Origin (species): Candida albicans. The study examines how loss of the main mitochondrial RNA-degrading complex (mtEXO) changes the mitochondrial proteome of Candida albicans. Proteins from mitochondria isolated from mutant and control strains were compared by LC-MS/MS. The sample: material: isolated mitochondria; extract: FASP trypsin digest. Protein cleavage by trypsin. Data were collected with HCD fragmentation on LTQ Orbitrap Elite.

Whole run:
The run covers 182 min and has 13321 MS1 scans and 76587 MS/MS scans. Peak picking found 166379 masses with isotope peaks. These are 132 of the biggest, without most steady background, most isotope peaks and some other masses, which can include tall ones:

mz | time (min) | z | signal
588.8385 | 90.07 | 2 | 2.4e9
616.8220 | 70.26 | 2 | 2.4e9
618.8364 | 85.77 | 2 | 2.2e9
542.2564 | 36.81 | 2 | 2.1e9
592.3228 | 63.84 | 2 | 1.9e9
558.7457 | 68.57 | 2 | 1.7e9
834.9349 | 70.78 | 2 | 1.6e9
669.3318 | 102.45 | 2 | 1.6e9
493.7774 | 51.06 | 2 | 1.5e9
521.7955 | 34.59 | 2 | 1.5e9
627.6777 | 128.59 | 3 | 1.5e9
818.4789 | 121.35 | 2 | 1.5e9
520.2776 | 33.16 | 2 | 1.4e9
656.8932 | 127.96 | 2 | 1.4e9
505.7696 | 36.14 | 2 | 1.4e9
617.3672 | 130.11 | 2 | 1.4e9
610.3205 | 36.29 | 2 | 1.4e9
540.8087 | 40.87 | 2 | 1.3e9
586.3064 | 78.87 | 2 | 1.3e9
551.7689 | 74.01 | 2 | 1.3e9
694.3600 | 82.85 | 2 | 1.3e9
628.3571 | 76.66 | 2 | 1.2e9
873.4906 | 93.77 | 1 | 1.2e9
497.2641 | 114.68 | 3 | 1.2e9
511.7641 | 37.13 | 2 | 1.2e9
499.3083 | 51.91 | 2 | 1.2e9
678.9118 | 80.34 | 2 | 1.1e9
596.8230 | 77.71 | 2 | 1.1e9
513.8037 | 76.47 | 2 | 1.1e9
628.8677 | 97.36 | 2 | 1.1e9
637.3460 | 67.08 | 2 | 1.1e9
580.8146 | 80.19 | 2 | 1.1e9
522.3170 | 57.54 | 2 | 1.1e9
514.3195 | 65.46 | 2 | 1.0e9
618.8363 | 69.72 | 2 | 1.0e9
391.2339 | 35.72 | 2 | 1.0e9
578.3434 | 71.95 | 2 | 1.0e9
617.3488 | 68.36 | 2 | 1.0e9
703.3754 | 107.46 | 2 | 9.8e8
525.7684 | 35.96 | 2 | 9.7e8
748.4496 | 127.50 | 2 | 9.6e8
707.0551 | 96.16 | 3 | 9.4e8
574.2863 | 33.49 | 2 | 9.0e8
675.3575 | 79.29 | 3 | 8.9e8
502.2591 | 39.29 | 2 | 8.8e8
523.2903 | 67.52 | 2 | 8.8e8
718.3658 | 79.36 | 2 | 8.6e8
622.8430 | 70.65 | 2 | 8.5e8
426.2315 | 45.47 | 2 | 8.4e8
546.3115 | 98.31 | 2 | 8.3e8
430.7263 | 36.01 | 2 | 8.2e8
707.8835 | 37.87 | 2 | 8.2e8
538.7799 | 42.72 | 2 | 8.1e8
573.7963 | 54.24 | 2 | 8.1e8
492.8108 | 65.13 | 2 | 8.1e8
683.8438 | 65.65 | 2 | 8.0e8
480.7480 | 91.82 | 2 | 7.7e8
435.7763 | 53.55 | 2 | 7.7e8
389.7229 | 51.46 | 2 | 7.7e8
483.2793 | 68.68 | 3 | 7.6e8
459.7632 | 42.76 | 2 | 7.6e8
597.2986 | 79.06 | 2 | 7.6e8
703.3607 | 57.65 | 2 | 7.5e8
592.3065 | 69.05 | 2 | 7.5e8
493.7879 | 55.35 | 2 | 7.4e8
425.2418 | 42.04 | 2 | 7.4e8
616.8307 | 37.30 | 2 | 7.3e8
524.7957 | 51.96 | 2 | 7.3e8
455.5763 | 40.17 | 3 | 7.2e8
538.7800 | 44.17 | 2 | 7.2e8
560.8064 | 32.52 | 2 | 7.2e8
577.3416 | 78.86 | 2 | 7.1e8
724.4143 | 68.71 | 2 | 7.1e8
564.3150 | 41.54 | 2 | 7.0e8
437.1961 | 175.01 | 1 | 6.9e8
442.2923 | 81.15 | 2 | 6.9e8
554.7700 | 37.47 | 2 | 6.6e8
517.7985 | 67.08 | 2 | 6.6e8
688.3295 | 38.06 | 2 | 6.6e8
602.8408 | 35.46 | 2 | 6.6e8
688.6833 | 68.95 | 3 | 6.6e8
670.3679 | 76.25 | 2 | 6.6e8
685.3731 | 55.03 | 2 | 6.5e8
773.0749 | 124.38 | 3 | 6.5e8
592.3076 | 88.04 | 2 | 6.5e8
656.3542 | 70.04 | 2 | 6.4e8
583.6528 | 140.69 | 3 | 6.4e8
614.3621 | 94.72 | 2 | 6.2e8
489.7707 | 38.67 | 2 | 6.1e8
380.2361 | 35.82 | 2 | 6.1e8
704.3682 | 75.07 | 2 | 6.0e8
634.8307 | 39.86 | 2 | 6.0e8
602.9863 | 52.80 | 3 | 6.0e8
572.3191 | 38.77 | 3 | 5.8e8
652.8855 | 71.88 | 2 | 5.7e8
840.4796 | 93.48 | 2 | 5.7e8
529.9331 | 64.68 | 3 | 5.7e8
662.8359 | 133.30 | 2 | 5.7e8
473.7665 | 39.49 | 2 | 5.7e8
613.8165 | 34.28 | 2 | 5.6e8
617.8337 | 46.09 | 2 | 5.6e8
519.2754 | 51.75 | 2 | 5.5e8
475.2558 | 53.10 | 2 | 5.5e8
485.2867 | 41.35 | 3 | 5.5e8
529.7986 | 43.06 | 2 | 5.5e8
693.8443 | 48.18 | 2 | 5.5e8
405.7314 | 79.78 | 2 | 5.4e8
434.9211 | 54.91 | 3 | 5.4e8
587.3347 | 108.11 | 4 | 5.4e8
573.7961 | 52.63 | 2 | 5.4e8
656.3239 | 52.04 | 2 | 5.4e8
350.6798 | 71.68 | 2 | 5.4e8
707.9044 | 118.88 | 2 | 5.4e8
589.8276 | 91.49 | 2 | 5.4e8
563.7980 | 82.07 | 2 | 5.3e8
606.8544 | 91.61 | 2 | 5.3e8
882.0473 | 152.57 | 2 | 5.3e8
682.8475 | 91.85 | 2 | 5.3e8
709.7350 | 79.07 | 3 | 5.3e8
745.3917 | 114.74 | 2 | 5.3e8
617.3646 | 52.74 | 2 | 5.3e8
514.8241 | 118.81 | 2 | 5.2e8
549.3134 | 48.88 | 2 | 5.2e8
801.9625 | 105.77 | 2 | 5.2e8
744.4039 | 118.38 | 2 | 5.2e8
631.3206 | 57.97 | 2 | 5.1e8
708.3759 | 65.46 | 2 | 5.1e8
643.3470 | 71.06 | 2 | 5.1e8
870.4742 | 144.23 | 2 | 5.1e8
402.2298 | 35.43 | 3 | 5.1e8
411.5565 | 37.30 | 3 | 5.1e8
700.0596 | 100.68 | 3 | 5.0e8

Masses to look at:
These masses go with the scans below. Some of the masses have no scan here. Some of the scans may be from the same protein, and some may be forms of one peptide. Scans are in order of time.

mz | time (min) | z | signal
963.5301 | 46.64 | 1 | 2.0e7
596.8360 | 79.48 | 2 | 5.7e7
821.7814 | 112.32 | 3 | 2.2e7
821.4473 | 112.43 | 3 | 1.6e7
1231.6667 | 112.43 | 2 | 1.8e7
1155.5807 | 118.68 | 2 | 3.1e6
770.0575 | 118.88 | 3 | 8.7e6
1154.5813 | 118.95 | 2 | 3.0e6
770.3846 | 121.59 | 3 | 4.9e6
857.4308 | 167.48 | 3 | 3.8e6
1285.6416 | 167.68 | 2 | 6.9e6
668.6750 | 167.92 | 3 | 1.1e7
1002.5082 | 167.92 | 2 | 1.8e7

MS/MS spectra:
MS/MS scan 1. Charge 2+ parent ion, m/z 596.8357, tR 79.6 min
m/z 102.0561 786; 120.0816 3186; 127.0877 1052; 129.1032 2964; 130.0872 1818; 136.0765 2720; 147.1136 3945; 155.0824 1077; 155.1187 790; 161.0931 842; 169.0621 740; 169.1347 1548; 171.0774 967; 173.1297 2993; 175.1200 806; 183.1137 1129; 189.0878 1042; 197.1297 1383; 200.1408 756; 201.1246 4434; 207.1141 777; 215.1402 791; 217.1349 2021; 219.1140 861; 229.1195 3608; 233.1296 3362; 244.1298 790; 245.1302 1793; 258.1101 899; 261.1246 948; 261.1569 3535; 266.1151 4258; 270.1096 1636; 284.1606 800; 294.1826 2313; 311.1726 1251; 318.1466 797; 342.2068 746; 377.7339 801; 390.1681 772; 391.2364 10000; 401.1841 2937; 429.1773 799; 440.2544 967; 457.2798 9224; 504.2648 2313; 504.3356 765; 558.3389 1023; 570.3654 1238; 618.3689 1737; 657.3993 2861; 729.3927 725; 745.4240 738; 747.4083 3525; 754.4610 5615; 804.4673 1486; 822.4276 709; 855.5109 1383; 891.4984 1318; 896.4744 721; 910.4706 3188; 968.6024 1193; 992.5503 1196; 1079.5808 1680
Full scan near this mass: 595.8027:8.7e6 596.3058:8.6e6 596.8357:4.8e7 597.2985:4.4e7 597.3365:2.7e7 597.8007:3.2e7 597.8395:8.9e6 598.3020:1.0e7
Fragment assignments: y1 +K (147.1136), y2 +N (261.1569), y4 +PV (457.2798), y5 +L (570.3654), y6 +S (657.3993), y7 +F (804.4673), y8 +S (891.4984), y9 +T (992.5503), y10 +S (1079.5808), b2 +IS (201.1246), y1-H2O (129.1032), y1-NH3 (130.0872), y2-NH3 (244.1298), y4-NH3 (440.2544), b2-H2O (183.1137), b3-H2O (284.1606), a2 (173.1297), int. PVN (311.1726), Imm-F (120.0816)
Top hit: ISTSFSLPVNK
Posterior probability: 0.99
Source protein: Mitochondrial 37S ribosomal protein MRP1 (CAALFM_C301850WA, A0A1D8PJB1)

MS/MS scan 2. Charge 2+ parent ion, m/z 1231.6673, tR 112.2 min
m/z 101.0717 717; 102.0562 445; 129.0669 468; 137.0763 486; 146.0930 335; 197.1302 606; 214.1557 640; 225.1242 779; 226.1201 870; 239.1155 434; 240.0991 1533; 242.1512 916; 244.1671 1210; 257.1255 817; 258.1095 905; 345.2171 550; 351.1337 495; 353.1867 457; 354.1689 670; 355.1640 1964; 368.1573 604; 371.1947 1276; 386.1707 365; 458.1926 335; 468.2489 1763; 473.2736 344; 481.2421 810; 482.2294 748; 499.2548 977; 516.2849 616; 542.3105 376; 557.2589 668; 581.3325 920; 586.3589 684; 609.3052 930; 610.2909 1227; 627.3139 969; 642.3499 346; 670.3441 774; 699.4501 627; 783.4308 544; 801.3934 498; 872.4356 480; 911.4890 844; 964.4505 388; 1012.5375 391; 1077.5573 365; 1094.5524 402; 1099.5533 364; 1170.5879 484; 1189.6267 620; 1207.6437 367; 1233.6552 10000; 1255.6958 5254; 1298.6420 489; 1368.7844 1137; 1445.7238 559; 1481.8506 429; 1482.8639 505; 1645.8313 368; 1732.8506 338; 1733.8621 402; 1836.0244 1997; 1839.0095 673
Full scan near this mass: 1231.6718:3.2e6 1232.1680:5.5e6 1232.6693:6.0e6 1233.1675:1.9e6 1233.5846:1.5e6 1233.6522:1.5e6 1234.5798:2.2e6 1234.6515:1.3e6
Fragment assignments: y2 +PK (244.1671), y3 +T (345.2171), y4 +Q (473.2736), y5 +L (586.3589), y6 +L (699.4501), y12 (1255.6958), y13 +I (1368.7844), y17 (1836.0244), b2 +QL (242.1512), b3 +E (371.1947), b4 +Q (499.2548), b5 +Q (627.3139), b9 (1094.5524), b10 +I (1207.6437), b2-NH3 (225.1242), b3-H2O (353.1867), b3-NH3 (354.1689), b4-H2O (481.2421), b4-NH3 (482.2294), b5-H2O (609.3052), b5-NH3 (610.2909), b8-NH3 (964.4505), b10-H2O (1189.6267), a1 (101.0717), a2 (214.1557), int. QP (226.1201), int. EQ-H2O (240.0991), int. QQ (257.1255), int. EQ (258.1095), int. PQE (355.1640), int. EQQ-H2O (368.1573), int. EQQ (386.1707), int. PSGSE (458.1926), int. PQEI (468.2489), int. PSGSEV (557.2589), int. PQEII (581.3325), Imm-E (102.0562)
Top hit: QLEQQPQEIIPSGSEVLLQTPK
Posterior probability: 0.99
Source protein: Mitochondrial 37S ribosomal protein MRP1 (CAALFM_C301850WA, A0A1D8PJB1)

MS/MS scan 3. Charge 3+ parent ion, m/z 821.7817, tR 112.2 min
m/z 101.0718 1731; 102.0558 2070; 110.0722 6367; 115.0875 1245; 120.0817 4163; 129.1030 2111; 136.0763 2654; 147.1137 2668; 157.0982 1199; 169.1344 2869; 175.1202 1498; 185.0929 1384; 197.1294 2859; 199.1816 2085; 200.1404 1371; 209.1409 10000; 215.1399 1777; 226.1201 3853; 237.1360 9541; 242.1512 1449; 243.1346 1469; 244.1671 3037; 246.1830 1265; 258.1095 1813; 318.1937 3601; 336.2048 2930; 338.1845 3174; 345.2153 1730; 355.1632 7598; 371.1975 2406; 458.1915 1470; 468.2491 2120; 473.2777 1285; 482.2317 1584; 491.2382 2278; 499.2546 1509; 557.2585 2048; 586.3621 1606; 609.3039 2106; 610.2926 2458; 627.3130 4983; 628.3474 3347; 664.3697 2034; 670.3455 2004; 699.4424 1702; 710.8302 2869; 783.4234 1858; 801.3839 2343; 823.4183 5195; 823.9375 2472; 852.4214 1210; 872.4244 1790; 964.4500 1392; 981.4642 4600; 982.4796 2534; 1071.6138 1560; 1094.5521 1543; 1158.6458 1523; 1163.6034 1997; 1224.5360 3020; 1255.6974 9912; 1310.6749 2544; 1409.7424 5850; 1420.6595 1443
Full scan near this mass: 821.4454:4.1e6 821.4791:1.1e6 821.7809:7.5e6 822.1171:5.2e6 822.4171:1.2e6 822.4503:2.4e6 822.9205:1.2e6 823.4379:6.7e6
Fragment assignments: y1 +K (147.1137), y2 +P (244.1671), y3 +T (345.2153), y4 +Q (473.2777), y5 +L (586.3621), y6 +L (699.4424), y10 (1071.6138), y11 +S (1158.6458), y12 +P (1255.6974), y12(2+) (628.3474), b2 +QL (242.1512), b3 +E (371.1975), b4 +Q (499.2546), b5 +Q (627.3130), b7 +PQ (852.4214), b8 +E (981.4642), b9 +I (1094.5521), y1-H2O (129.1030), b4-NH3 (482.2317), b5-H2O (609.3039), b5-NH3 (610.2926), b8-NH3 (964.4500), a1 (101.0718), int. PQE (355.1632), int. PSGSE (458.1915), int. PQEI (468.2491), int. PSGSEV (557.2585), Imm-E (102.0558)
Top hit: QLEQQPQEIIPSGSEVLLQTPK via the M+1 peak
Posterior probability: 0.99
Source protein: Mitochondrial 37S ribosomal protein MRP1 (CAALFM_C301850WA, A0A1D8PJB1)

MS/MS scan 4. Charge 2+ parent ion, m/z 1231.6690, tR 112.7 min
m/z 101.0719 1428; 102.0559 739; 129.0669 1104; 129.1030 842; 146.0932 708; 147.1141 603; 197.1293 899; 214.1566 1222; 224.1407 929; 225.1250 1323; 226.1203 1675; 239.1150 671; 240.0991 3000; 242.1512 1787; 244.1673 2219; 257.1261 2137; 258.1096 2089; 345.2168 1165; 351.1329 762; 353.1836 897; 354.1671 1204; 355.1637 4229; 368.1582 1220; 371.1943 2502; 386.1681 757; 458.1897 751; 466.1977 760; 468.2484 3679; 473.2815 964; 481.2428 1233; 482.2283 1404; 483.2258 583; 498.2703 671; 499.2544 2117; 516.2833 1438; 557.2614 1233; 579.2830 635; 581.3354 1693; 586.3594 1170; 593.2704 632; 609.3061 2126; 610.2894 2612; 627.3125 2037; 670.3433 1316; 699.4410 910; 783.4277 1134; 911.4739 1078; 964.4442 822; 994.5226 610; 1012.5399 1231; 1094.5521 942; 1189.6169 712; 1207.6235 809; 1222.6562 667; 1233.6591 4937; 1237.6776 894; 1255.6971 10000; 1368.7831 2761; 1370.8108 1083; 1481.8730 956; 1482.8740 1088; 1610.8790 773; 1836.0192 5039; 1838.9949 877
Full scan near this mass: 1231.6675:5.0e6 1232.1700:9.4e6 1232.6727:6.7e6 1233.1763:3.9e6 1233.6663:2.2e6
Same precursor as scan 2. The peaks in common include that scan's b9, y2, y3, y5, y6, y12, y13 and y17.
Fragment assignments: y1 +K (147.1141), y2 +P (244.1673), y3 +T (345.2168), y5 +LQ (586.3594), y6 +L (699.4410), y12 (1255.6971), y13 +I (1368.7831), y14 +I (1481.8730), y17 +PQE (1836.0192), b2 +QL (242.1512), b3 +E (371.1943), b4 +Q (499.2544), b5 +Q (627.3125), b9 (1094.5521), y1-H2O (129.1030), y12-H2O (1237.6776), b2-H2O (224.1407), b2-NH3 (225.1250), b3-H2O (353.1836), b3-NH3 (354.1671), b4-H2O (481.2428), b4-NH3 (482.2283), b5-H2O (609.3061), b5-NH3 (610.2894), b8-NH3 (964.4442), b10-H2O (1189.6169), a1 (101.0719), a2 (214.1566), prec-H2O(2+) (1222.6562), int. QP (226.1203), int. EQ-H2O (240.0991), int. QQ (257.1261), int. EQ (258.1096), int. PQE (355.1637), int. EQQ-H2O (368.1582), int. EQQ (386.1681), int. PSGSE (458.1897), int. PQEI (468.2484), int. EQQP (483.2258), int. PSGSEV (557.2614), int. PQEII (581.3354), Imm-E (102.0559), y14 13C (1482.8740)
Top hit: QLEQQPQEIIPSGSEVLLQTPK
Posterior probability: 0.99
Source protein: Mitochondrial 37S ribosomal protein MRP1 (CAALFM_C301850WA, A0A1D8PJB1)

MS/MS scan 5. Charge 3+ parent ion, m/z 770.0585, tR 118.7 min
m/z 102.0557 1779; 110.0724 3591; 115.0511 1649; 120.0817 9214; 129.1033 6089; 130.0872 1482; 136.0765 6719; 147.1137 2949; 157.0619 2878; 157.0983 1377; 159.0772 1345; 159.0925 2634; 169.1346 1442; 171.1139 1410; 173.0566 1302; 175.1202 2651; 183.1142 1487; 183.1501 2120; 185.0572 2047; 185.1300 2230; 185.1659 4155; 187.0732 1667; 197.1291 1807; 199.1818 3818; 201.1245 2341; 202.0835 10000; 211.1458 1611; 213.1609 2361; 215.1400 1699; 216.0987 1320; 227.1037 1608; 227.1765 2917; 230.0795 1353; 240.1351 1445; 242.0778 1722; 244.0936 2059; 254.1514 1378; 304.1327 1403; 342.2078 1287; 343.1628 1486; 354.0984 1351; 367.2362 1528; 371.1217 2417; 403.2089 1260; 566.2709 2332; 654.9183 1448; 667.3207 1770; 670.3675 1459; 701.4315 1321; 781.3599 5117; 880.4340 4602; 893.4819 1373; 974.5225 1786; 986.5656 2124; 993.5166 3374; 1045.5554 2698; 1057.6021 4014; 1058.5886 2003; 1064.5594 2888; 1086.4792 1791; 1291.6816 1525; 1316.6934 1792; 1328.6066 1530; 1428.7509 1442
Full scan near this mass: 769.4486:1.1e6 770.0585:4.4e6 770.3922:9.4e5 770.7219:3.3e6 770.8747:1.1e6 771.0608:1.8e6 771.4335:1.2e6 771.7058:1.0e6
Fragment assignments: y1 +R (175.1202), y4 +NGG (403.2089), y5 +Y (566.2709), y6 +T (667.3207), y7 +N (781.3599), y9 +IV (993.5166), y10 +A (1064.5594), y12 +NL (1291.6816), y16(2+) (893.4819), b2 +SN (202.0835), b8 (880.4340), b13 (1428.7509), b2-NH3 (185.0572), Imm-H (110.0724), Imm-F (120.0817), Imm-Y (136.0765)
Top hit: SNFSSPLFHNLAIVNTYNGGR
Posterior probability: 0.99
Source protein: a variant or close relative of Mitochondrial 37S ribosomal protein MRP1 (CAALFM_C301850WA, A0A1D8PJB1)

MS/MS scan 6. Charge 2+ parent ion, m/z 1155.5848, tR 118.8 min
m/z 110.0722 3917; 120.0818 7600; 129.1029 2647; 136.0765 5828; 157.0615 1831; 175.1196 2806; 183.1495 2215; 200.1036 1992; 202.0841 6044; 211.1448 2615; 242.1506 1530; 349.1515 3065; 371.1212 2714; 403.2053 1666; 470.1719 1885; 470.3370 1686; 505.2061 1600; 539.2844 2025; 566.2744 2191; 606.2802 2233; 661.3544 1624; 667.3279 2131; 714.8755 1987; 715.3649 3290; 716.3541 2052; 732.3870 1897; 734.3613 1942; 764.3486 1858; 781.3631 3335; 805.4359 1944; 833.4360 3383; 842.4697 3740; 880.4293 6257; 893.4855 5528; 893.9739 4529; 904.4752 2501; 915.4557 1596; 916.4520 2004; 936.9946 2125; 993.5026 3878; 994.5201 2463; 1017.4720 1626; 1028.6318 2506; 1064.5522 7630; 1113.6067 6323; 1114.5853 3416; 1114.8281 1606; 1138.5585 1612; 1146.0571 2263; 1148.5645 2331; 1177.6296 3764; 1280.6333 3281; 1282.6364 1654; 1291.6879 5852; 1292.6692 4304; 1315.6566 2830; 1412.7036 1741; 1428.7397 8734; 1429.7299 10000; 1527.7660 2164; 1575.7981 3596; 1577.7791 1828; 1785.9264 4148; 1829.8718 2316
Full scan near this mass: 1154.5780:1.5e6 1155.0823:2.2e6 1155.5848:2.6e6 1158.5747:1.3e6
Fragment assignments: y1 +R (175.1196), y4 +NGG (403.2053), y5 +Y (566.2744), y6 +T (667.3279), y7 +N (781.3631), y9 +IV (993.5026), y10 +A (1064.5522), y11 +L (1177.6296), y12 +N (1291.6879), y14 +FH (1575.7981), y16 +PL (1785.9264), y16(2+) (893.4855), y17(2+) +S (936.9946), b2 +SN (202.0841), b3 +F (349.1515), b8 (880.4293), b9 +H (1017.4720), b12 +NLA (1315.6566), b13 +I (1428.7397), b13(2+) (714.8755), b14 +V (1527.7660), y7-NH3 (764.3486), b5-H2O (505.2061), prec-NH3(2+) (1146.0571), int. PL-CO (183.1495), int. PL (211.1448), Imm-H (110.0722), Imm-F (120.0818), Imm-Y (136.0765)
Top hit: SNFSSPLFHNLAIVNTYNGGR via the M+2 peak
Posterior probability: 0.99
Source protein: a variant or close relative of Mitochondrial 37S ribosomal protein MRP1 (CAALFM_C301850WA, A0A1D8PJB1)

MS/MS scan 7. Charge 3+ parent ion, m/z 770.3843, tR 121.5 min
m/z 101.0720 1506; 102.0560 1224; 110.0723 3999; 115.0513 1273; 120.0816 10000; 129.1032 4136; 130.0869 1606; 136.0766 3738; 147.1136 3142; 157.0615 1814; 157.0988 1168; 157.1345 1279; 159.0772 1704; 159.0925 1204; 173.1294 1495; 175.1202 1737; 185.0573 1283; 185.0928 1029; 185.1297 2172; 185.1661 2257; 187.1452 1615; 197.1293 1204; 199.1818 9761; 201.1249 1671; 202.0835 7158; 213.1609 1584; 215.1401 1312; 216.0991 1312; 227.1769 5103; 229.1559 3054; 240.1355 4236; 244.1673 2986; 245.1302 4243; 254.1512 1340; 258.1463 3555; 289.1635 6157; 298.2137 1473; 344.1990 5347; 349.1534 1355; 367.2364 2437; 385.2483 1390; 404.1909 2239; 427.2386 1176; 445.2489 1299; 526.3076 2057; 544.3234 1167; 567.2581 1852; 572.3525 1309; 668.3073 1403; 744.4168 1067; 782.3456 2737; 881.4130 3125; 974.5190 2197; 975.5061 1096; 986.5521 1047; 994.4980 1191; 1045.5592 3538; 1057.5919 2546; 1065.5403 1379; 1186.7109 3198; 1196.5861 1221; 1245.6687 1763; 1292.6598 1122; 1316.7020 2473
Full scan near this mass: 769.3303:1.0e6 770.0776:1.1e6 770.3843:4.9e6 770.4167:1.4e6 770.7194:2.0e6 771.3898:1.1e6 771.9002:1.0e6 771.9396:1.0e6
Relative to scan 5, the neutral mass is about 0.98 Da heavier. The peaks in common include scan 5's b2 and y1. Shifted by that mass: scan 5's y4 to 404.1909, y5 to 567.2581, y6 to 668.3073, y7 to 782.3456, y9 to 994.4980.
Fragment assignments: y1 +R (175.1202), y3 +GG (289.1635), y4 +N[+0.9840] (404.1909), y5 +Y (567.2581), y6 +T (668.3073), y7 +N (782.3456), y8 +V (881.4130), y9 +I (994.4980), y10 +A (1065.5403), y12 +NL (1292.6598), b2 +SN (202.0835), b3 +F (349.1534), b2-NH3 (185.0573), int. LAI (298.2137), int. SPLF (445.2489), Imm-H (110.0723), Imm-F (120.0816), Imm-Y (136.0766)
Top hit: SNFSSPLFHNLAIVNTYN[+0.9840]GGR
Posterior probability: 0.99
Source protein: a variant or close relative of Mitochondrial 37S ribosomal protein MRP1 (CAALFM_C301850WA, A0A1D8PJB1)

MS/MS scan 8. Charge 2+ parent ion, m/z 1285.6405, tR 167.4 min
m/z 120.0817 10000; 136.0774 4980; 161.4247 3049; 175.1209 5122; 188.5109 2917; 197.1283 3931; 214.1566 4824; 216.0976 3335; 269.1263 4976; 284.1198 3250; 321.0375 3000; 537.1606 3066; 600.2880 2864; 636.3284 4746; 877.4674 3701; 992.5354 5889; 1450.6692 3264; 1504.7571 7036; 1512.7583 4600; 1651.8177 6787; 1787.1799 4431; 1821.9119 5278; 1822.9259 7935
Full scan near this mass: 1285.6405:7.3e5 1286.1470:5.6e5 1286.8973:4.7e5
Fragment assignments: y1 +R (175.1209), y4 +WFQ (636.3284), y6 +QL (877.4674), y12 (1504.7571), y13 +F (1651.8177), y15 +GL (1821.9119), b3-H2O (269.1263), int. TN (216.0976), Imm-F (120.0817), y15 13C (1822.9259)
Top hit: ATNANFEGLFTNNAINQLWFQR via the M+1 peak
Posterior probability: 0.85
Other contenders: anything else - 0.15
Source protein: Mitochondrial 37S ribosomal protein MRP1 (CAALFM_C301850WA, A0A1D8PJB1)

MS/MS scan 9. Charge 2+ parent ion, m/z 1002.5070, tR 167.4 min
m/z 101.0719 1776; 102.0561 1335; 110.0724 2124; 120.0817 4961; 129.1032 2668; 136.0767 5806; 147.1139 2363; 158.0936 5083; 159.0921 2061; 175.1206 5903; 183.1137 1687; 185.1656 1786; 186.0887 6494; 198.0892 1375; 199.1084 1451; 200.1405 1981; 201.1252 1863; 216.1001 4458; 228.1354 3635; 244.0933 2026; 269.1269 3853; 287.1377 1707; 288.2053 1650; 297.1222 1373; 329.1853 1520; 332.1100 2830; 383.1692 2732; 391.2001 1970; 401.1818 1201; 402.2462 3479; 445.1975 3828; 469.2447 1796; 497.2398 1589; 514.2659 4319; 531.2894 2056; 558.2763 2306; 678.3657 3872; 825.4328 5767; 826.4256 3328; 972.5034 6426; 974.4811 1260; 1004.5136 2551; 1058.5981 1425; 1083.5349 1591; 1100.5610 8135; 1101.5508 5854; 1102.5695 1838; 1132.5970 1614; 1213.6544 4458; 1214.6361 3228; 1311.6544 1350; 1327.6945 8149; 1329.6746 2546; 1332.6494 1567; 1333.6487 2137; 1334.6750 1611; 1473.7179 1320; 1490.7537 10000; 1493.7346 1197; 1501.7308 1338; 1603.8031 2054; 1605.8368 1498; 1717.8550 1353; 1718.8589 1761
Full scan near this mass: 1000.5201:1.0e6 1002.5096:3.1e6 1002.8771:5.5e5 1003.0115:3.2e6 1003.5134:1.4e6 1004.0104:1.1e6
Fragment assignments: y1 +R (175.1206), y2 +I (288.2053), y3 +N (402.2462), y4 +E (531.2894), y5 +F (678.3657), y6 +F (825.4328), y7 +F (972.5034), y8 +Q (1100.5610), y9 +L (1213.6544), y10 +N (1327.6945), y11 +Y (1490.7537), b2 +NA (186.0887), b3 +T (287.1377), b4 +N (401.1818), b5 +L (514.2659), b12 (1473.7179), y8-NH3 (1083.5349), b3-H2O (269.1269), b4-H2O (383.1692), b5-NH3 (497.2398), a2 (158.0936), int. TN-H2O (198.0892), int. NL-CO (200.1405), int. TN (216.1001), int. NL (228.1354), int. EN (244.0933), int. TNL (329.1853), int. NLY (391.2001), Imm-Q (101.0719), Imm-E (102.0561), Imm-F (120.0817), Imm-Y (136.0767)
Top hit: NATNLYNLQFFFENIR
Posterior probability: 0.99
Source protein: Mitochondrial 37S ribosomal protein MRP1 (CAALFM_C301850WA, A0A1D8PJB1)

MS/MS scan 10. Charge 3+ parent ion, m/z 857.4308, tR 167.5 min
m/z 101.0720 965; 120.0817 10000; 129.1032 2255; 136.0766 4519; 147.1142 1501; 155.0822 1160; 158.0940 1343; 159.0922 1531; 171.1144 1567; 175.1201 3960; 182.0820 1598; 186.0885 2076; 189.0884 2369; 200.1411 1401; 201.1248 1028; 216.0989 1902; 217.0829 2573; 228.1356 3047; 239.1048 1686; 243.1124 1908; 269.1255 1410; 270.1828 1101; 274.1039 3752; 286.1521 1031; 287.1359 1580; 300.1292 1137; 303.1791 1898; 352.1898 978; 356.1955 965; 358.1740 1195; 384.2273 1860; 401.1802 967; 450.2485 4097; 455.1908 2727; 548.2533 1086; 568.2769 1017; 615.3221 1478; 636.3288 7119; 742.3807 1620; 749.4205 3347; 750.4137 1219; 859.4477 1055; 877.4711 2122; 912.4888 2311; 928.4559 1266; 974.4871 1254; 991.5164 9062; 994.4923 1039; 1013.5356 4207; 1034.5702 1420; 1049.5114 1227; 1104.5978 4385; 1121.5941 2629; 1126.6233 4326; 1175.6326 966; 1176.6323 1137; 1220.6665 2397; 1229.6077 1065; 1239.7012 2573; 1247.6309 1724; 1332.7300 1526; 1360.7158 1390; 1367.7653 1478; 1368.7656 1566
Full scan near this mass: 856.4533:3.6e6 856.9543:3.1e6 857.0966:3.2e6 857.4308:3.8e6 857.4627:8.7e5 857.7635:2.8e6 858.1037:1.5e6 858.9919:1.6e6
Fragment assignments: y1 +R (175.1201), y2 +Q (303.1791), y3 +F (450.2485), y4 +W (636.3288), y5 +L (749.4205), y6 +Q (877.4711), y7 +N (991.5164), y8 +I (1104.5978), y9 +A (1175.6326), b3 +ATN (287.1359), b4 +A (358.1740), y1-NH3 (158.0940), y2-NH3 (286.1521), y7-NH3 (974.4871), b2-H2O (155.0822), b3-H2O (269.1255), b5-NH3 (455.1908), int. GL (171.1144), int. NA (186.0885), int. IN-CO (200.1411), int. TN (216.0989), int. IN (228.1356), int. NQ (243.1124), int. NAN (300.1292), int. INQ (356.1955), int. TNAN (401.1802), Imm-Q (101.0720), Imm-F (120.0817), Imm-W (159.0922), y9 13C (1176.6323)
Top hit: ATNANFEGLFTNNAINQLWFQR via the M+1 peak
Posterior probability: 0.95
Source protein: Mitochondrial 37S ribosomal protein MRP1 (CAALFM_C301850WA, A0A1D8PJB1)

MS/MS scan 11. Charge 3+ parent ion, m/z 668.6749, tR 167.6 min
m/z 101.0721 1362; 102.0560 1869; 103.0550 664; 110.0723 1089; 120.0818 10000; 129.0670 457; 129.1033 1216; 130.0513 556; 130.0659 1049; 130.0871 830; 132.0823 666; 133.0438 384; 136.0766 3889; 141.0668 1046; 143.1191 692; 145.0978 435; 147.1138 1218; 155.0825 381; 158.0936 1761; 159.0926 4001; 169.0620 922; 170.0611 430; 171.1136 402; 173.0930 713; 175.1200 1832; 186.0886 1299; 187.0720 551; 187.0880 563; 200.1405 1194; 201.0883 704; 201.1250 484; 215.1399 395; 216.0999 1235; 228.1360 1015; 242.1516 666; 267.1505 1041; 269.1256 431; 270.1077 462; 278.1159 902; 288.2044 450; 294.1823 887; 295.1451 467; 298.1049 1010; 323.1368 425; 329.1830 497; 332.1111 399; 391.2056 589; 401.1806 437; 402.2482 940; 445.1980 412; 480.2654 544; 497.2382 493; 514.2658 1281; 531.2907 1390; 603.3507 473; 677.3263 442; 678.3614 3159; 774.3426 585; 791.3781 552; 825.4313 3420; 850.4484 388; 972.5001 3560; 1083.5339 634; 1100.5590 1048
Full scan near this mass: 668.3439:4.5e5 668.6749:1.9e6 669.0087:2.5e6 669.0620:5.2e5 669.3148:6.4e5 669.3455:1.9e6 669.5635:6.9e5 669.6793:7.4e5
Same neutral mass as scan 9, in a different charge state and at about the same time. Shared peaks include that scan's y1, y2, y3, y4, y5, y6, y7 and y8.
Fragment assignments: y1 +R (175.1200), y2 +I (288.2044), y3 +N (402.2482), y4 +E (531.2907), y5 +F (678.3614), y6 +F (825.4313), y7 +F (972.5001), y8 +Q (1100.5590), b2 +NA (186.0886), b4 +TN (401.1806), b5 +L (514.2658), b6 +Y (677.3263), b7 +N (791.3781), y8-NH3 (1083.5339), b2-NH3 (169.0620), b3-H2O (269.1256), b3-NH3 (270.1077), b5-NH3 (497.2382), b7-NH3 (774.3426), a2 (158.0936), int. AT-CO (145.0978), int. AT-H2O (155.0825), int. AT (173.0930), int. NL-CO (200.1405), int. TN (216.0999), int. NL (228.1360), int. LQ (242.1516), int. FF-CO (267.1505), int. YN (278.1159), int. FF (295.1451), int. TNL (329.1830), Imm-Q (101.0721), Imm-E (102.0560), Imm-F (120.0818), Imm-Y (136.0766)
Top hit: NATNLYNLQFFFENIR
Posterior probability: 0.99
Source protein: Mitochondrial 37S ribosomal protein MRP1 (CAALFM_C301850WA, A0A1D8PJB1)

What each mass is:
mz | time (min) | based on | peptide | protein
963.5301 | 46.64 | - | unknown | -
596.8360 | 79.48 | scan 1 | ISTSFSLPVNK | Mitochondrial 37S ribosomal protein MRP1 (A0A1D8PJB1)
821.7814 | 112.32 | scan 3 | QLEQQPQEIIPSGSEVLLQTPK via the M+1 peak | Mitochondrial 37S ribosomal protein MRP1 (A0A1D8PJB1)
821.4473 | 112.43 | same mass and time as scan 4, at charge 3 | QLEQQPQEIIPSGSEVLLQTPK | Mitochondrial 37S ribosomal protein MRP1 (A0A1D8PJB1)
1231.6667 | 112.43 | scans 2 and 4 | QLEQQPQEIIPSGSEVLLQTPK | Mitochondrial 37S ribosomal protein MRP1 (A0A1D8PJB1)
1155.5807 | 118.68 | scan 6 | SNFSSPLFHNLAIVNTYNGGR via the M+2 peak | a variant or close relative of Mitochondrial 37S ribosomal protein MRP1 (A0A1D8PJB1)
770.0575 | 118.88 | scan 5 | SNFSSPLFHNLAIVNTYNGGR | a variant or close relative of Mitochondrial 37S ribosomal protein MRP1 (A0A1D8PJB1)
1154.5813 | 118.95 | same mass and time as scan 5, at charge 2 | SNFSSPLFHNLAIVNTYNGGR | a variant or close relative of Mitochondrial 37S ribosomal protein MRP1 (A0A1D8PJB1)
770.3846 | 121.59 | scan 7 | SNFSSPLFHNLAIVNTYN[+0.9840]GGR | a variant or close relative of Mitochondrial 37S ribosomal protein MRP1 (A0A1D8PJB1)
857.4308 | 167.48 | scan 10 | ATNANFEGLFTNNAINQLWFQR via the M+1 peak | Mitochondrial 37S ribosomal protein MRP1 (A0A1D8PJB1)
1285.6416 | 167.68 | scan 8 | ATNANFEGLFTNNAINQLWFQR via the M+1 peak | Mitochondrial 37S ribosomal protein MRP1 (A0A1D8PJB1)
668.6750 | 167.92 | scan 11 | NATNLYNLQFFFENIR | Mitochondrial 37S ribosomal protein MRP1 (A0A1D8PJB1)
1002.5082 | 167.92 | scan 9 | NATNLYNLQFFFENIR | Mitochondrial 37S ribosomal protein MRP1 (A0A1D8PJB1)

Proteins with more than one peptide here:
- Scans 1, 2, 3, 4, 5, 6, 7, 8, 9, 10 and 11: 5 peptides of Mitochondrial 37S ribosomal protein MRP1 (CAALFM_C301850WA, A0A1D8PJB1) or of its close relatives.